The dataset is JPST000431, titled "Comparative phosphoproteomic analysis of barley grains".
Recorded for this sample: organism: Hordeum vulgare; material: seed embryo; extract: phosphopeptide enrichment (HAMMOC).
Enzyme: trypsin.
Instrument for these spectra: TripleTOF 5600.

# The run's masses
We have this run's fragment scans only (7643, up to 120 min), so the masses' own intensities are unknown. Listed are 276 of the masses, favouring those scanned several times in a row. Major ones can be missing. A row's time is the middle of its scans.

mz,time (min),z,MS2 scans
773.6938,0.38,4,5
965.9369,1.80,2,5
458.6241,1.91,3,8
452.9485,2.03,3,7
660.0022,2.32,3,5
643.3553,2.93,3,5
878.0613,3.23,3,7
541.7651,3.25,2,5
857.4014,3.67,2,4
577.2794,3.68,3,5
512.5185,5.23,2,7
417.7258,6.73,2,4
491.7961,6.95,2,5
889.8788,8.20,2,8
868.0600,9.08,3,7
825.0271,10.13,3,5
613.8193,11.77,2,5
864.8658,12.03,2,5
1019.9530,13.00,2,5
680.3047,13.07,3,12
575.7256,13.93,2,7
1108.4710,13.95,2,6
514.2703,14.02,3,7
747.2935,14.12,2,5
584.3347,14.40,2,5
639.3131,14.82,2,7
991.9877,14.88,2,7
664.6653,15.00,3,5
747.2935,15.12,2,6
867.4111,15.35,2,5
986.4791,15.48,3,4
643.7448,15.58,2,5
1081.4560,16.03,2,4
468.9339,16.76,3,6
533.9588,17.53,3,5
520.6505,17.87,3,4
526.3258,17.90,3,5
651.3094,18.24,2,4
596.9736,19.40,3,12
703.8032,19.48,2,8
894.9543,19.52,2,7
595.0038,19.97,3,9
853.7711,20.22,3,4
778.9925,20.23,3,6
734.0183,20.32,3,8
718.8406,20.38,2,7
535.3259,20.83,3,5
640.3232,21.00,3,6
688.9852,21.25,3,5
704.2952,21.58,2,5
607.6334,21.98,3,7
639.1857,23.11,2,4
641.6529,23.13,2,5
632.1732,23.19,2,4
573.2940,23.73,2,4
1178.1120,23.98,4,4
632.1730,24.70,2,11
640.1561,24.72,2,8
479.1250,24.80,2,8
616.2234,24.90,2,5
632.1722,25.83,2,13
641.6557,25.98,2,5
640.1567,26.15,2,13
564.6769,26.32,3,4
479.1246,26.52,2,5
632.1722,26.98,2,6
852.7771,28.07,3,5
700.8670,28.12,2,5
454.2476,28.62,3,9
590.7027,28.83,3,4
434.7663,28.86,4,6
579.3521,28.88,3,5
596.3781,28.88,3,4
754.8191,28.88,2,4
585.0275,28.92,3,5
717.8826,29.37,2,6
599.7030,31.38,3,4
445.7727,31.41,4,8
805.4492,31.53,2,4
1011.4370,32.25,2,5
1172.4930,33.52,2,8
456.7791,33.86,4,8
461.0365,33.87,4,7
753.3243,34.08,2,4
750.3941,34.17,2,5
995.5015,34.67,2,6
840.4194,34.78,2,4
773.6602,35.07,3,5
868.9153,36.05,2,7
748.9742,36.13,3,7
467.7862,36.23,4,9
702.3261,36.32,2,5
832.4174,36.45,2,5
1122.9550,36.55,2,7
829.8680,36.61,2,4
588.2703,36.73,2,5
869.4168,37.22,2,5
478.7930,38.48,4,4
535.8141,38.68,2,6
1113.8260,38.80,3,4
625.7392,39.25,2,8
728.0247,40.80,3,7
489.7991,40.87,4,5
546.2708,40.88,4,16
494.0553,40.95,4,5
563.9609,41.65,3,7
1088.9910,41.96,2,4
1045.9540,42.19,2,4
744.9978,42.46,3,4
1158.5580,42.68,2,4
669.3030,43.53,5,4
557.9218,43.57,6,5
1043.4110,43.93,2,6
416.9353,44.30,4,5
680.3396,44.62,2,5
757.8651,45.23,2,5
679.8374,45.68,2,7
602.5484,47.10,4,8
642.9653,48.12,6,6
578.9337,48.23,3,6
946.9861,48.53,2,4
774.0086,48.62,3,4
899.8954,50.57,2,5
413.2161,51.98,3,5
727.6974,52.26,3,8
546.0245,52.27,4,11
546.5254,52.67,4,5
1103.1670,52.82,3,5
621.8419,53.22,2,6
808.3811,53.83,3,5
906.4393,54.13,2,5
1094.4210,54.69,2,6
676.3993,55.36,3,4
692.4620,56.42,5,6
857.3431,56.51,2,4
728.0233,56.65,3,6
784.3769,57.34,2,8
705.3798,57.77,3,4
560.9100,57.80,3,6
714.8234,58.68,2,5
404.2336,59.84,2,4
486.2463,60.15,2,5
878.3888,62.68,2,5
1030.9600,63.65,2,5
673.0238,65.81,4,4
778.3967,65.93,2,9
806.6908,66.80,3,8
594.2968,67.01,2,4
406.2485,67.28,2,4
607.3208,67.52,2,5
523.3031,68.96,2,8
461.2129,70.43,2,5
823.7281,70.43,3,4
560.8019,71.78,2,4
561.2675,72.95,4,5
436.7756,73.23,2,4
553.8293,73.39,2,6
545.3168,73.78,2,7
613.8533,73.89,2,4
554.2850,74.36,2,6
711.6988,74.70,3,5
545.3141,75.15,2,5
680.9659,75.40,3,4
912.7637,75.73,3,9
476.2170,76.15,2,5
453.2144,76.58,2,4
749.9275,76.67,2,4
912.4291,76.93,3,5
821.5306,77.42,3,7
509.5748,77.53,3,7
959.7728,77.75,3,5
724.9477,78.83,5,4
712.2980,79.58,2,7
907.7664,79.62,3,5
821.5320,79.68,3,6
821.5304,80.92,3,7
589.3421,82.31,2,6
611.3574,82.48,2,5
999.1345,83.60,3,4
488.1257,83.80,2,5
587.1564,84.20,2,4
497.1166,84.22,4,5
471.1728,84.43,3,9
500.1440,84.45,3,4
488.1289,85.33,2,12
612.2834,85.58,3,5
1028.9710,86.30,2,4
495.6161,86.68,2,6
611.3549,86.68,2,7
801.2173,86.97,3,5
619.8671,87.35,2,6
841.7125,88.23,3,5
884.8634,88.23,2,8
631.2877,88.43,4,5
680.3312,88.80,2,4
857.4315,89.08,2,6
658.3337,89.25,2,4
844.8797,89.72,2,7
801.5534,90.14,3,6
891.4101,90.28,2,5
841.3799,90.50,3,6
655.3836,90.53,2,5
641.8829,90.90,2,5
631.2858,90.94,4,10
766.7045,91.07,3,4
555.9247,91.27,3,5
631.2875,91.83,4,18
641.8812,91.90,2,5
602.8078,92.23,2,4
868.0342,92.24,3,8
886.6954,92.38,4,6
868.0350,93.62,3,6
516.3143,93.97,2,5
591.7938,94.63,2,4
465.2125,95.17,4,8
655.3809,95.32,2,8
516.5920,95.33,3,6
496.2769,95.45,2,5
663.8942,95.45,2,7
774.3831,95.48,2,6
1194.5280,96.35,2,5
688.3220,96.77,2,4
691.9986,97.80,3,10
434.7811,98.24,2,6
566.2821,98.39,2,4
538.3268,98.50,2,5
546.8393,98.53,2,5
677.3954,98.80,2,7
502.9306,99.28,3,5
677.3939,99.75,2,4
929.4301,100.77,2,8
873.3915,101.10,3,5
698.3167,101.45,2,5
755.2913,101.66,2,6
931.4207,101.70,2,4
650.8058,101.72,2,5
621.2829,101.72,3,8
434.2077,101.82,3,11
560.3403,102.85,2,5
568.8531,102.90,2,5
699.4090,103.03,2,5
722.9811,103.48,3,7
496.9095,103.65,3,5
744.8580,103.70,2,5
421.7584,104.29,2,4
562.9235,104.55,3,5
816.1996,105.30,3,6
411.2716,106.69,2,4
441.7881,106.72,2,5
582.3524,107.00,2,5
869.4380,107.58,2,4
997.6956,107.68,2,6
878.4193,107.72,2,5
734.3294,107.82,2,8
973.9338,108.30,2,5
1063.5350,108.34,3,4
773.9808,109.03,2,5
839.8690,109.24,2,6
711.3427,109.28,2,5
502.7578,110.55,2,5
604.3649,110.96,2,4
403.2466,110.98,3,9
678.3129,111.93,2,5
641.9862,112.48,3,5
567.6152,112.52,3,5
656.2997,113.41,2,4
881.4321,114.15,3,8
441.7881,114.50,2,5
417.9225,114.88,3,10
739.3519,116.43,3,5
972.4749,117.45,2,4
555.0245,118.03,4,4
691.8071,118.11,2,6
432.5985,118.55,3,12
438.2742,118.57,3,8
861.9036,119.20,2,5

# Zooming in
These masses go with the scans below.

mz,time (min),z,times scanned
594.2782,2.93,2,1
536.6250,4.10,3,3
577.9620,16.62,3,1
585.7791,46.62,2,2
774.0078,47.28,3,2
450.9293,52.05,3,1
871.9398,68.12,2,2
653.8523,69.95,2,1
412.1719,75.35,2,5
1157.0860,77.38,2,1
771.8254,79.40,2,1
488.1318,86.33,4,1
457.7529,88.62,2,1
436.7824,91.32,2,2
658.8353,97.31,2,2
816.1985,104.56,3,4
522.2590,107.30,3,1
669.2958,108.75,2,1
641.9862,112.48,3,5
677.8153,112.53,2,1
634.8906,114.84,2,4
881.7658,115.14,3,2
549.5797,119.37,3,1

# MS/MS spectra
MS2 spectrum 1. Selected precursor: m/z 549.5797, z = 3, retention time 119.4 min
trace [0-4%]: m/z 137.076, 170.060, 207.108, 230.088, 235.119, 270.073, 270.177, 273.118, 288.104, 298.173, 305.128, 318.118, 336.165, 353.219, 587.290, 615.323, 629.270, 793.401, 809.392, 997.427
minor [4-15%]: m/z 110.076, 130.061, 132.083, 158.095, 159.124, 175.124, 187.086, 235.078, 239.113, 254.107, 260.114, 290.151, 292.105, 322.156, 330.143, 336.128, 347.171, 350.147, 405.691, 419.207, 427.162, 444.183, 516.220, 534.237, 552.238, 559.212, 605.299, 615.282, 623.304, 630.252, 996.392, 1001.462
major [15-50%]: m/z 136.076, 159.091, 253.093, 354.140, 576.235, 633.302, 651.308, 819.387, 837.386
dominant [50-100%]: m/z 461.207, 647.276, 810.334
Fragment assignments: y3 (347.171), y4 (461.207), y5 (576.235), y6 (647.276), y7 (810.334), b2 (253.093), b3 (354.140), b5 (552.238), b6 (651.308), b7 (837.386), y1-NH3 (158.095), y2-NH3 (273.118), y3-NH3 (330.143), y4-NH3 (444.183), y5-NH3 (559.212), y6-H2O (629.270), y6-NH3 (630.252), b2-H2O (235.078), b3-H2O (336.128), b5-H2O (534.237), b6-H2O (633.302), b7-H2O (819.387), a7 (809.392), int HT (239.113), int PTV (298.173), int WY-CO (322.156), int HTP (336.165), int WY (350.147), Y immonium (136.076), W immonium (159.091)
Assignment: DHTPTVWYADNGDR (confidence 99%)

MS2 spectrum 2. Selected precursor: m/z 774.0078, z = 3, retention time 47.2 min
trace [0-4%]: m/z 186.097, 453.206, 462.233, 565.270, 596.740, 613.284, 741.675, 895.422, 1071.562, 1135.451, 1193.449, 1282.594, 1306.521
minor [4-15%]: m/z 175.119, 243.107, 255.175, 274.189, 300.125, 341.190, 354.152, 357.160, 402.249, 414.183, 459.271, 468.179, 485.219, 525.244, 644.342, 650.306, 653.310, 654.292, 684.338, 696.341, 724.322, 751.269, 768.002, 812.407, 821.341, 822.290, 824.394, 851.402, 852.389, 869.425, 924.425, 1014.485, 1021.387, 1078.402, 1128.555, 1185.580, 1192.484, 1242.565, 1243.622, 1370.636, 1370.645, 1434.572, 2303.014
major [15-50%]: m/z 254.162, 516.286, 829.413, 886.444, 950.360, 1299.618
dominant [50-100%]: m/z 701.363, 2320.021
Fragment assignments: y1 (175.119), y2 (274.189), y4 (402.249), y5 (459.271), y6 (516.286), y7 (644.342), y8 (701.363), y9 (829.413), y10 (886.444), y13 (1128.555), y14 (1185.580), y16 (1299.618), y16 2+ (650.306), y17 (1370.645), b2 (254.162), b3 (341.190), b6 (751.269), b8 (950.360), b11 (1135.451), b12 (1192.484), b12 2+ (596.740), b14 (1306.521), b15 (1434.572), y8-NH3 (684.338), y9-NH3 (812.407), y10-NH3 (869.425), y15-NH3 2+ (613.284), y16-NH3 (1282.594), b5-H3PO4 (525.244), b6-H3PO4 (653.310), b8-H3PO4 (852.389), parent-H2O 3+ (768.002), parent (2320.021), int GGQ (243.107)
Assignment: RPSS[+79.9663]DQAQAGGGGGQGQGQGGGAVR (confidence 85%); alternatively RPS[+79.9663]SDQAQAGGGGGQGQGQGGGAVR (confidence 15%)
Same sequence; the site is what is uncertain.

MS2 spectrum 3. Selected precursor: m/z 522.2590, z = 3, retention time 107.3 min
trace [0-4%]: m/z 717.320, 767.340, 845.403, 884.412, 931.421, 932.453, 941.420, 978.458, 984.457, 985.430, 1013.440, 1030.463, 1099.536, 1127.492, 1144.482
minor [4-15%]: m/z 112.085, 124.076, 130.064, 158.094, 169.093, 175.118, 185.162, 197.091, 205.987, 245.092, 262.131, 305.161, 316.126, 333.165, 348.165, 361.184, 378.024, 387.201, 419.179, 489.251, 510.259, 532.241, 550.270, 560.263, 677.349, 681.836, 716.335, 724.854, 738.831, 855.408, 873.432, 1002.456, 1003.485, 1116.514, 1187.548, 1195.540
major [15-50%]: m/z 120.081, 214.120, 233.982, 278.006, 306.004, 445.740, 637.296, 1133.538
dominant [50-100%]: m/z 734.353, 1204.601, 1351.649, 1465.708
Fragment assignments: y1 (175.118), y6 (550.270), y7 (637.296), y8 (734.353), y9 2+ (445.740), y10 2+ (510.259), y11 (1133.538), y12 (1204.601), y13 (1351.649), y14 (1465.708), b2 (214.120), b3 (361.184), y1-NH3 (158.094), y2-NH3 (305.161), y8-H2O (716.335), y8-NH3 (717.320), y9-NH3 (873.432), y10-NH3 (1002.456), y11-NH3 (1116.514), y12-NH3 (1187.548), b2-NH3 (197.091), F immonium (120.081)
Assignment: VNFANERPSGGGGFR (confidence 99%)

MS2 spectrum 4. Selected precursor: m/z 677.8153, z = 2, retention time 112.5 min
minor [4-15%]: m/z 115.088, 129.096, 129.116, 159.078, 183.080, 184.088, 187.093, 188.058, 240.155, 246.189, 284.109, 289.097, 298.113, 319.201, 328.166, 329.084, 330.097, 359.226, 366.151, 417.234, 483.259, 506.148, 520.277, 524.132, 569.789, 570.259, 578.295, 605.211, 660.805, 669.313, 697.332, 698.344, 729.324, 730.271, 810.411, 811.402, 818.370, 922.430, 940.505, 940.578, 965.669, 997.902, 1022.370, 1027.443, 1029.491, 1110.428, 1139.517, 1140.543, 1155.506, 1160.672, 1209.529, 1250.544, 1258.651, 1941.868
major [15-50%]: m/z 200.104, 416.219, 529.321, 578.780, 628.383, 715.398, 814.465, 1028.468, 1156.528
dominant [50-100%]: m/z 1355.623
Fragment assignments: y5 (697.332), y6 (810.411), y9 (1155.506), b2 (200.104), b3 (328.166), y4-NH3 (520.277), b2-NH3 (183.080), parent-NH3 2+ (669.313)
Assignment: AQQGC[+57.0215]LC[+57.0215]QYVK (confidence 90%)

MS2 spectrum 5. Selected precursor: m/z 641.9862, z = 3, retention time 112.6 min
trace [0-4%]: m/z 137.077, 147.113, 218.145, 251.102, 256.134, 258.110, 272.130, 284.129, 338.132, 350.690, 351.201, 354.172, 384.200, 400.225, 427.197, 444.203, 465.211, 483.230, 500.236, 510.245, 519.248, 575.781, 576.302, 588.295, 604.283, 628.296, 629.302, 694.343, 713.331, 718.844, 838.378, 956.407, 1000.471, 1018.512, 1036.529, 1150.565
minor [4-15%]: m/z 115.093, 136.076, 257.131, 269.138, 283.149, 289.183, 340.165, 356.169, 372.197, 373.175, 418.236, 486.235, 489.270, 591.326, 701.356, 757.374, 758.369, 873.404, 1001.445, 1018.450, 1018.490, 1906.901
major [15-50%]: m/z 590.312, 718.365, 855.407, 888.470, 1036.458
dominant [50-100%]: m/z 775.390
Fragment assignments: y1 (147.113), y2 (218.145), y3 (289.183), y4 (418.236), y5 (489.270), y6 (590.312), y7 (718.365), y8 (775.390), y9 (888.470), b6 (500.236), b7 (628.296), b10 (873.404), b11 (1036.458), y4-H2O (400.225), y7-NH3 (701.356), y7-H2O 2+ (350.690), y8-H2O (757.374), y8-NH3 (758.369), b5-H2O (354.172), b10-H2O (855.407), b11-H2O (1018.450), int SY (251.102), Y immonium (136.076), Y immonium isotope (137.077)
Assignment: AAGTAQQTGSYIGQTAEAAK (confidence 99%)

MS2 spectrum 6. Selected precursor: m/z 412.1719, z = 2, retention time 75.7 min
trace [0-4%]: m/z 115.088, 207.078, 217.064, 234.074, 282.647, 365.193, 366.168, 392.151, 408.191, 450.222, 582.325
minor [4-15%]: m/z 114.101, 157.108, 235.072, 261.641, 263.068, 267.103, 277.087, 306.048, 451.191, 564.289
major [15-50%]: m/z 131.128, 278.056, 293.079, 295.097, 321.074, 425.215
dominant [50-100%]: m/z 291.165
Fragment assignments: none made
Assignment: no confident match

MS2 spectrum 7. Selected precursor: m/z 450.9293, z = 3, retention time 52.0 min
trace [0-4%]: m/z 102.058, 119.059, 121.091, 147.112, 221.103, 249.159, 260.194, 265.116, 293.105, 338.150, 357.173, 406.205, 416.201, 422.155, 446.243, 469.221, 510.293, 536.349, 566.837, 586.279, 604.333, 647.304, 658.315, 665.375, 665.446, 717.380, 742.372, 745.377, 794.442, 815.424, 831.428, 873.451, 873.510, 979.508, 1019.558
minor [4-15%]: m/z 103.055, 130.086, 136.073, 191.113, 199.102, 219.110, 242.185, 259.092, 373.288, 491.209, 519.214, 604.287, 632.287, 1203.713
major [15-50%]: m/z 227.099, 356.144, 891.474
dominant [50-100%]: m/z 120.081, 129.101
Fragment assignments: y1 (147.112), y2 (260.194), y3 (373.288), y4 (536.349), y5 (665.375), y6 (794.442), y7 (891.474), y7 2+ (446.243), y8 (1019.558), y8 2+ (510.293), y9 2+ (566.837), y10 (1203.713), b2 (219.110), b7 (815.424), y1-H2O (129.101), y1-NH3 (130.086), y2-H2O (242.185), int PE (227.099), int EE (259.092), int PEE (356.144), int EEY (422.155), int PEEYI (632.287), int PEEYIL (745.377), F immonium (120.081), Y immonium (136.073)
Assignment: FALKPEEYILK (confidence 99%)

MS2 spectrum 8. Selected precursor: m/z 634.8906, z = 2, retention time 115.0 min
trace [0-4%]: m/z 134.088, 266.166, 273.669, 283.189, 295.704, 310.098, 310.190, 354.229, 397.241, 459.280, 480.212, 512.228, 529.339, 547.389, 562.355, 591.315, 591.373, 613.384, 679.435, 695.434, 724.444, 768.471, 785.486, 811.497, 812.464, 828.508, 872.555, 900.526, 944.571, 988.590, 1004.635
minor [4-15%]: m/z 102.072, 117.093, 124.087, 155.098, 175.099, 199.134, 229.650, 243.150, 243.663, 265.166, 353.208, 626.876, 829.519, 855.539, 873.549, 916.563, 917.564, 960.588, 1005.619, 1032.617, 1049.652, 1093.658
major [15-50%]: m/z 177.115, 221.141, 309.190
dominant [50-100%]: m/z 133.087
Fragment assignments: none made
Assignment: none found

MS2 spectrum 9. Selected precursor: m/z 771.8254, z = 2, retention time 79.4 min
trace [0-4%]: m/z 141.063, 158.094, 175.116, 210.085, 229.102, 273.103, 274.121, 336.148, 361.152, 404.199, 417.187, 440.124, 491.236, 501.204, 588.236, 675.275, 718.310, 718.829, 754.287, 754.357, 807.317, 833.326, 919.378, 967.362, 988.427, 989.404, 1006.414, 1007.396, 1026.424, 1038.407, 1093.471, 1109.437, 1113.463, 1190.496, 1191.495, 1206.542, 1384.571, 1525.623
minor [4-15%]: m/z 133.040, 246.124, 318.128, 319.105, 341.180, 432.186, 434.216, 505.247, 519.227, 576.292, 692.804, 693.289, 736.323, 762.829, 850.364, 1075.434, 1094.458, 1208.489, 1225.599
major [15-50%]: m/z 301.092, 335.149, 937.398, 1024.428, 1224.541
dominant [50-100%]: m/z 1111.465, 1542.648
Fragment assignments: y1 (175.116), y2 (335.149), y3 (434.216), y4 (505.247), y5 (576.292), y6 (736.323), y7 (850.364), y8 (937.398), y9 (1024.428), y10 (1111.465), y11 (1224.541), y12 (1384.571), y12 2+ (692.804), b3 (319.105), b4 (432.186), b5 (519.227), b7 (693.289), b8 (807.317), b9 (967.362), b10 (1038.407), b11 (1109.437), b12 (1208.489), y1-NH3 (158.094), y2-NH3 (318.128), y3-NH3 (417.187), y7-NH3 (833.326), y8-H2O (919.378), y9-H2O (1006.414), y9-NH3 (1007.396), y10-H2O (1093.471), y11-H2O (1206.542), b2-H2O (141.063), b3-H2O (301.092), b5-H2O (501.204), b6-H2O (588.236), b7-H2O (675.275), b12-H2O (1190.496), b12-NH3 (1191.495), parent-H2O 2+ (762.829), parent (1542.648), int C[+57.0215]L (274.121), int C[+57.0215]LS (361.152)
Assignment: GTC[+57.0215]LSSSNC[+57.0215]AAVC[+57.0215]R (confidence 99%)

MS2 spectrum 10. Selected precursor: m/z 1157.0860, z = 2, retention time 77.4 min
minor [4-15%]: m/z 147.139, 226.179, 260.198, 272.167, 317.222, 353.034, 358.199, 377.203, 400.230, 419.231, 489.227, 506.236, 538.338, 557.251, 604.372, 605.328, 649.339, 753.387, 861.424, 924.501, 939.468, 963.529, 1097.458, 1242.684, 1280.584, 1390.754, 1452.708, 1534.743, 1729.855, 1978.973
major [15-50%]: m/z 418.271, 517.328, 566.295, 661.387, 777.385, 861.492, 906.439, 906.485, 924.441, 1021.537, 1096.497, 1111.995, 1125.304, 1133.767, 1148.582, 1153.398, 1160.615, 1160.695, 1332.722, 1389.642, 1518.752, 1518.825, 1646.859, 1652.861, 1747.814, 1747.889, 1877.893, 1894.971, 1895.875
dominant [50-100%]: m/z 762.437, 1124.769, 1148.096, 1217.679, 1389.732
Fragment assignments: y2 (260.198), y3 (317.222), y4 (418.271), y5 (517.328), y6 (604.372), y7 (661.387), y8 (762.437), y9 (861.492), y13 (1217.679), y14 (1332.722), y15 (1389.732), y16 (1518.752), y18 (1747.889), y19 (1894.971), b4 (419.231), b5 (566.295), b8 (924.441), b10 (1096.497), b19 (1895.875), y18-H2O (1729.855), y19-NH3 2+ (939.468), b6-H2O (649.339), b7-H2O (777.385), b8-H2O (906.439), b19-H2O (1877.893), b20-H2O (1978.973), parent-H2O 2+ (1148.096), parent-NH3 2+ (1148.582)
Assignment: GTIFFTQEGDGPTTVTGSVTGLK (confidence 99%)

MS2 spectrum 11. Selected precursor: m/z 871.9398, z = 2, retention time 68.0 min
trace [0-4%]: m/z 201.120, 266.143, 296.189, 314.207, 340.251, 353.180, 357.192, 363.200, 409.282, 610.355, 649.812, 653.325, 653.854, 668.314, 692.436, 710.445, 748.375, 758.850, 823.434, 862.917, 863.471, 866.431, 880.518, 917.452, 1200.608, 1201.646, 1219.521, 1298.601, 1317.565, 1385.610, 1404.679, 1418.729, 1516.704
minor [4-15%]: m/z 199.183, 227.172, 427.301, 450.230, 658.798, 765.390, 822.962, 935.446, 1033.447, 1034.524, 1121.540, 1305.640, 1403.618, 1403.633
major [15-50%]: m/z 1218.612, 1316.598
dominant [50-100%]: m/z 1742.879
Fragment assignments: y3 (363.200), y4 (450.230), y7 (765.390), y8 (866.431), y9 (1033.447), y11 (1219.521), y12 (1316.598), y12 2+ (658.798), y13 (1403.618), y14 (1516.704), y14 2+ (758.850), b2 (227.172), b7 (710.445), y7-NH3 (748.375), y9-H3PO4 (935.446), y10-H3PO4 (1034.524), y11-H3PO4 (1121.540), y12-H3PO4 (1218.612), y12-H2O (1298.601), y13-H3PO4 (1305.640), y13-H2O (1385.610), y13-H3PO4 2+ (653.325), y14-H3PO4 (1418.729), b4-H2O (409.282), b7-H2O (692.436), b9-H3PO4 (880.518), a2 (199.183), parent-H3PO4 2+ (822.962), parent (1742.879), int LIS (314.207)
Assignment: LLISPSVS[+79.9663]TPAFSSTR (confidence 90%); alternatively LLISPSVST[+79.9663]PAFSSTR (confidence 10%)
Same sequence; the site is what is uncertain.

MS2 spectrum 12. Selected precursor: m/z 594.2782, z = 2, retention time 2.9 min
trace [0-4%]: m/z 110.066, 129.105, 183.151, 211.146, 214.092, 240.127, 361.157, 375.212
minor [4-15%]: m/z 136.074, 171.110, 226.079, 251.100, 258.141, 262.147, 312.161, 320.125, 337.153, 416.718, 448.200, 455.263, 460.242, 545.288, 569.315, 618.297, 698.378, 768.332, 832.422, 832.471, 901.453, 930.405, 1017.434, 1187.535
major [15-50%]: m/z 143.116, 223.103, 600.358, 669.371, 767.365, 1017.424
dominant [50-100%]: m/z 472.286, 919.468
Fragment assignments: y2 (262.147), y4 (472.286), y7 (930.405), y8 (1017.434), b2 (171.110), b3 (258.141), y4-NH3 (455.263), y6-H3PO4 (669.371), y7-H3PO4 (832.422), y7-H3PO4 2+ (416.718), y8-H3PO4 (919.468), y8-H3PO4 2+ (460.242), b6-H3PO4 (618.297), a2 (143.116), parent-H3PO4 2+ (545.288), parent (1187.535), int SY-CO (223.103), int SY (251.100), Y immonium (136.074)
Assignment: GISYS[+79.9663]QPLSR (confidence 90%)

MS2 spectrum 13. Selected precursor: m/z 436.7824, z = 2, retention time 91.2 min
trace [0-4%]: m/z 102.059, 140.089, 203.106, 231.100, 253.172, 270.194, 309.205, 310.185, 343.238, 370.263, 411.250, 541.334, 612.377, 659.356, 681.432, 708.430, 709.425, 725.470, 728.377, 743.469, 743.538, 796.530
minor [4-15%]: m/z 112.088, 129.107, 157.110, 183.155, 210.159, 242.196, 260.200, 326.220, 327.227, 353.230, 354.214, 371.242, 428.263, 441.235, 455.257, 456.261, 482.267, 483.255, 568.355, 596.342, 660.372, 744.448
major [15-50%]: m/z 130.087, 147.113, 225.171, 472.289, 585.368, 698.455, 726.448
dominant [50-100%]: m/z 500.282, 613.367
Fragment assignments: y1 (147.113), y2 (260.200), b2 (270.194), b3 (371.242), b4 (500.282), b5 (613.367), b6 (726.448), y1-NH3 (130.087), y5-H2O (585.368), y6-H2O (698.455), b3-H2O (353.230), b3-NH3 (354.214), b4-H2O (482.267), b4-NH3 (483.255), b5-NH3 (596.342), b6-H2O (708.430), b6-NH3 (709.425), a2 (242.196), a4 (472.289), parent-NH3 2+ (428.263), R-NH3 immonium (112.088)
Assignment: RITELLK (confidence 70%)

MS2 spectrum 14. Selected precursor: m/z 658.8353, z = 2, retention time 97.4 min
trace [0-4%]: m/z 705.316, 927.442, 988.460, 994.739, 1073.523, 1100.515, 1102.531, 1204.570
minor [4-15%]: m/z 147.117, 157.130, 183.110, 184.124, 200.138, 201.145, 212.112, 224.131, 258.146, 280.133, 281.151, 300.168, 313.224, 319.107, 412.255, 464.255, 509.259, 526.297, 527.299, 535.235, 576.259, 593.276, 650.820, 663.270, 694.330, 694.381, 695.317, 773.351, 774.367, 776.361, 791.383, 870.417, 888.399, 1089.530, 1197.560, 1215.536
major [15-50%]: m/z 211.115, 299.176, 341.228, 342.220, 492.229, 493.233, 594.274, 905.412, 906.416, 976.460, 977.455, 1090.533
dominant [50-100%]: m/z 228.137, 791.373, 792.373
Fragment assignments: y4 (492.229), y5 (593.276), y6 (694.330), y7 (791.373), y8 (905.412), y9 (976.460), y10 (1089.530), b2 (228.137), b4 (412.255), b5 (526.297), y2-NH3 (258.146), y7-H2O (773.351), y8-NH3 (888.399), a2 (200.138), a3 (313.224), int TGC[+57.0215] (319.107)
Assignment: LNIANPTTGC[+57.0215]QK (confidence 99%)

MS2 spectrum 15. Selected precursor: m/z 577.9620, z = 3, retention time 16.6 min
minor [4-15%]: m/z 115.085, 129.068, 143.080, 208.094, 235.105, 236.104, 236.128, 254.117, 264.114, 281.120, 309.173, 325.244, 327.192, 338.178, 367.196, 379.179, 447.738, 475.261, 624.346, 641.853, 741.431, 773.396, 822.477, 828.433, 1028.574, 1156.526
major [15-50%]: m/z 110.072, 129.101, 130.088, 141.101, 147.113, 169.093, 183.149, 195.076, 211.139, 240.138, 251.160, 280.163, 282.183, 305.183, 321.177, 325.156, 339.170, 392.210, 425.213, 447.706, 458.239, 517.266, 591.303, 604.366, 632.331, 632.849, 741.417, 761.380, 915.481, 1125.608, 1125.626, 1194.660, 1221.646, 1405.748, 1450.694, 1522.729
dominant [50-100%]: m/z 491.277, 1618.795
Fragment assignments: y1 (147.113), y3 (305.183), y4 (392.210), y5 (491.277), y6 (604.366), y7 (741.431), y9 (915.481), y10 (1028.574), y11 (1125.626), y14 (1450.694), y15 2+ (761.380), y16 (1618.795), b3 (282.183), y1-H2O (129.101), y1-NH3 (130.088), y12-H3PO4 (1194.660), a2 (183.149), int AA (143.080), int LSSH (425.213), H immonium (110.072)
Assignment: LPAASS[+79.9663]PLSSHLVSSAK (confidence 75%); alternatively LPAAS[+79.9663]SPLSSHLVSSAK (confidence 20%)
Same sequence; the site is what is uncertain.

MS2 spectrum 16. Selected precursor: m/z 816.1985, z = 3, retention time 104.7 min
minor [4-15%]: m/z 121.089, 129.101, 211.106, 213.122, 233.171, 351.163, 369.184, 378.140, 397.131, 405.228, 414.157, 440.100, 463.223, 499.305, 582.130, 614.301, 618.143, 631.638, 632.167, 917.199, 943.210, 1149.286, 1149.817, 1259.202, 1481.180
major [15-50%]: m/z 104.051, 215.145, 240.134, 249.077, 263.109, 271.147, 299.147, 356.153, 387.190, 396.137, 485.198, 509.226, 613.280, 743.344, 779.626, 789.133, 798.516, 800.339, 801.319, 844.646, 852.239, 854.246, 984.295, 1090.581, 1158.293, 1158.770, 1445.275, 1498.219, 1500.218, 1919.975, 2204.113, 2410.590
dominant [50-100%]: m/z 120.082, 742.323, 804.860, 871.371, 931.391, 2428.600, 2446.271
Fragment assignments: none made
Assignment: unidentified

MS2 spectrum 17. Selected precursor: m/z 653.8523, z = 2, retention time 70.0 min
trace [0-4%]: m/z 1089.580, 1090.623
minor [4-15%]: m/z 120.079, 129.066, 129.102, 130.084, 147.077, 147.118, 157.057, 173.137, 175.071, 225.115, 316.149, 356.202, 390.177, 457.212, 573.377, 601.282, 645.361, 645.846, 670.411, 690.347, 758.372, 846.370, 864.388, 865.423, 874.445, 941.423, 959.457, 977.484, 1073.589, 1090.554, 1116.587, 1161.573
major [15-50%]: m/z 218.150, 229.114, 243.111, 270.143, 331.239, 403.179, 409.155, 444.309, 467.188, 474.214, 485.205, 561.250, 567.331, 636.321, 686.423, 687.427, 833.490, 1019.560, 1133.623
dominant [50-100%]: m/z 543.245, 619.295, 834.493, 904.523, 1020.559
Fragment assignments: y2 (218.150), y3 (331.239), y4 (444.309), y6 (686.423), y7 (833.490), y8 (904.523), y9 (1019.560), b2 (175.071), b4 (403.179), b5 (474.214), y1-H2O (129.102), y1-NH3 (130.084), b3-H2O (270.143), b8-NH3 (846.370), b9-NH3 (959.457), a2 (147.077), int SLD (316.149), int FNQ (390.177), F immonium (120.079)
Assignment: SSLDAFNQILAK (confidence 99%)

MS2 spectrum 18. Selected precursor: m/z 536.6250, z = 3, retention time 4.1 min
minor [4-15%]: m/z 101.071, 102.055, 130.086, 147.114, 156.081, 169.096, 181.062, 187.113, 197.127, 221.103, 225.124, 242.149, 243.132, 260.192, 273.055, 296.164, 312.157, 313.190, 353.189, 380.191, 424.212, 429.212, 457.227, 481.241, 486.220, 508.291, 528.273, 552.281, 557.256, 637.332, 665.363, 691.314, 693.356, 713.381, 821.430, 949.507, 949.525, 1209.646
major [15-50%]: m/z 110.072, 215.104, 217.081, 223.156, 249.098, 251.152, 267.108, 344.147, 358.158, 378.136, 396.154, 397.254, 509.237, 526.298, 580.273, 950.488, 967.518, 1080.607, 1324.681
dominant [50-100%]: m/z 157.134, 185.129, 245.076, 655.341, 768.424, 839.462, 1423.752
Fragment assignments: y1 (147.114), y2 (260.192), y3 (397.254), y4 (526.298), y5 (655.341), y6 (768.424), y7 (839.462), y8 (967.518), y9 (1080.607), y10 (1209.646), y11 (1324.681), y12 (1423.752), b2 (185.129), b5 (528.273), y1-NH3 (130.086), y4-H2O (508.291), y5-H2O (637.332), y8-H2O (949.507), y8-NH3 (950.488), a2 (157.134), int VD (215.104), int DE-CO (217.081), int HL-CO (223.156), int EL-H2O (225.124), int LQ (242.149), int EL (243.132), int DE (245.076), int EH-H2O (249.098), int HL (251.152), int EH (267.108), int LQA (313.190), int VDE (344.147), int DEL (358.158), int EHL (380.191), int EEH (396.154), int LVDE (457.227), int DELQ (486.220), int LEEH (509.237), Q immonium (101.071), E immonium (102.055), H immonium (110.072)
Assignment: ALVDELQALEEHLK (confidence 99%)

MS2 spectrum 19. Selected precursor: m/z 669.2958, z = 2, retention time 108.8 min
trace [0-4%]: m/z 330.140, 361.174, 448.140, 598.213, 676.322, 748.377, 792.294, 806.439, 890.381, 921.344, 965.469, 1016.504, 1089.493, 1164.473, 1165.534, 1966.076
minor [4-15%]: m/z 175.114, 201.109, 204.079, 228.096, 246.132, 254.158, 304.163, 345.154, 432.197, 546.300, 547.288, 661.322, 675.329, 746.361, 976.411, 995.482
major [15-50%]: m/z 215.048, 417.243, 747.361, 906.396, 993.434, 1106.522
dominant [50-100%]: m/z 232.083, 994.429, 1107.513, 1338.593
Fragment assignments: y2 (304.163), y3 (417.243), y5 (675.329), y6 (746.361), y7 (906.396), y8 (993.434), y9 (1106.522), b3 (345.154), b4 (432.197), b7 (792.294), b8 (921.344), y8-NH3 (976.411), y9-NH3 (1089.493), a2 (204.079)
Assignment: AC[+57.0215]ISC[+57.0215]AEELER (confidence 99%)

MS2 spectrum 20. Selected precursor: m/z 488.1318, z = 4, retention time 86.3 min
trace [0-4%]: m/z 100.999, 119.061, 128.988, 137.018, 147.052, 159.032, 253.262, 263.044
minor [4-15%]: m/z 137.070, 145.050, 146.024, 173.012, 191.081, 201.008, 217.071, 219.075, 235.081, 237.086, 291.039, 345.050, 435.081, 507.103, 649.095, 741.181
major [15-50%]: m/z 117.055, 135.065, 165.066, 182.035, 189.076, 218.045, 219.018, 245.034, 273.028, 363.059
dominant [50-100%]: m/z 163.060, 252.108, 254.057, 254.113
Fragment assignments: none made
Assignment: unknown

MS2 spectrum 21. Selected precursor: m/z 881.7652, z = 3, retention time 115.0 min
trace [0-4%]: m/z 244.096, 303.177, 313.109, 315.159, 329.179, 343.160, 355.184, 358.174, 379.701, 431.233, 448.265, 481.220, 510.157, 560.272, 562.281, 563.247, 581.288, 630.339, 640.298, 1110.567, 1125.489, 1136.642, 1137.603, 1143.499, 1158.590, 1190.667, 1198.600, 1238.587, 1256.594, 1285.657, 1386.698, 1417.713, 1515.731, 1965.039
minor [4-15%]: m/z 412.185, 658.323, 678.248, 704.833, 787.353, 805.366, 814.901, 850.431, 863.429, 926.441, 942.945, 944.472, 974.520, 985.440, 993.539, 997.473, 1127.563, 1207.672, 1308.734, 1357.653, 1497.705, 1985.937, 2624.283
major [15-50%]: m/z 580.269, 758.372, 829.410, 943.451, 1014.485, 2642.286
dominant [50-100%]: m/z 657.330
Fragment assignments: y7 (758.372), y8 (944.472), b12 (1357.653), b14 2+ (814.901), b15 2+ (850.431), b16 2+ (943.451), y8-H2O (926.441), y9-H2O (997.473), y15-H2O 2+ (863.429), y20-H2O 2+ (1127.563)
Assignment: [+42.0106]-MVVAEWAAGTWLRDAWGDPSQVR (confidence 60%)

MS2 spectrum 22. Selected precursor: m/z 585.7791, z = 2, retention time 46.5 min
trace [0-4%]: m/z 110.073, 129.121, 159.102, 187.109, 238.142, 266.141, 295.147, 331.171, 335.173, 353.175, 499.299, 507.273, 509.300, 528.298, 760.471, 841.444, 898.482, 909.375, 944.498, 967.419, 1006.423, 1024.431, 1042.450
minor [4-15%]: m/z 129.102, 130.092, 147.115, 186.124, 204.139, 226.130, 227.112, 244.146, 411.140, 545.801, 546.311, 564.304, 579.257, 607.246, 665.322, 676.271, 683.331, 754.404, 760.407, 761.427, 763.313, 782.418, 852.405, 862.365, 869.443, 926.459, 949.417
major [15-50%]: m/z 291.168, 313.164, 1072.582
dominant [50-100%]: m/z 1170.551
Fragment assignments: y1 (147.115), y3 (291.168), y6 (564.304), y8 (760.407), b3 (411.140), b9 (967.419), b10 (1024.431), y1-H2O (129.102), y2-H2O (186.124), y2-NH3 (187.109), b2-H2O (226.130), b2-NH3 (227.112), b3-H3PO4 (313.164), b6-H2O (676.271), b7-H2O (763.313), b8-H3PO4 (782.418), b8-H2O (862.365), b9-H3PO4 (869.443), b9-H2O (949.417), b10-H3PO4 (926.459), b10-H2O (1006.423), parent (1170.551)
Assignment: SRS[+79.9663]PVSSVSGK (confidence 95%)

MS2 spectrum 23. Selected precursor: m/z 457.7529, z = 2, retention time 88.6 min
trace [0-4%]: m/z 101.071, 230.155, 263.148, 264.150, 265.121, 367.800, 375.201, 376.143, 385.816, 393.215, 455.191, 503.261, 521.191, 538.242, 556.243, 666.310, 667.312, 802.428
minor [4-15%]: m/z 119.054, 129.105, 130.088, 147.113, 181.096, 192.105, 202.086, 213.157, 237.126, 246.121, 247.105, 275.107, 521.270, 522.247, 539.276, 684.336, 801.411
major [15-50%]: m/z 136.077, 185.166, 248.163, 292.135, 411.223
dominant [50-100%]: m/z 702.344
Fragment assignments: y1 (147.113), y2 (248.163), y3 (411.223), y4 (539.276), y5 (702.344), y6 (801.411), b2 (213.157), y1-NH3 (130.088), y3-H2O (393.215), y4-H2O (521.270), y4-NH3 (522.247), y5-H2O (684.336), a2 (185.166), int YQY (455.191), int YQYT (556.243), Q immonium (101.071), Y immonium (136.077)
Assignment: LVYQYTK (confidence 99%)

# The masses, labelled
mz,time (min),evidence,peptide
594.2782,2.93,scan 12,GISYS[+79.9663]QPLSR
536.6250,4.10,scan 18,ALVDELQALEEHLK
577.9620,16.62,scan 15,LPAASS[+79.9663]PLSSHLVSSAK (site uncertain)
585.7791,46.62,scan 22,SRS[+79.9663]PVSSVSGK
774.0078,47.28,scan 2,RPSS[+79.9663]DQAQAGGGGGQGQGQGGGAVR (site uncertain)
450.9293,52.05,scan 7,FALKPEEYILK
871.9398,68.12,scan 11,LLISPSVS[+79.9663]TPAFSSTR (site uncertain)
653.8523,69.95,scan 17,SSLDAFNQILAK
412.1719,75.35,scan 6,unlabelled
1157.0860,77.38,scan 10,GTIFFTQEGDGPTTVTGSVTGLK
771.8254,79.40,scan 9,GTC[+57.0215]LSSSNC[+57.0215]AAVC[+57.0215]R
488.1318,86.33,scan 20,unlabelled
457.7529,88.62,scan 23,LVYQYTK
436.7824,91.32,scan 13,RITELLK (uncertain)
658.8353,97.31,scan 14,LNIANPTTGC[+57.0215]QK
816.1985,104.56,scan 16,unlabelled
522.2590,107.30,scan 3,VNFANERPSGGGGFR
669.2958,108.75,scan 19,AC[+57.0215]ISC[+57.0215]AEELER
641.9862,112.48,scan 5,AAGTAQQTGSYIGQTAEAAK
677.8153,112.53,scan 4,AQQGC[+57.0215]LC[+57.0215]QYVK
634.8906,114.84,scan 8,"probably a PEG-type polymer or detergent, in a series 44.026 Da apart in neutral mass"
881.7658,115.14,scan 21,[+42.0106]-MVVAEWAAGTWLRDAWGDPSQVR (uncertain)
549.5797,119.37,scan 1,DHTPTVWYADNGDR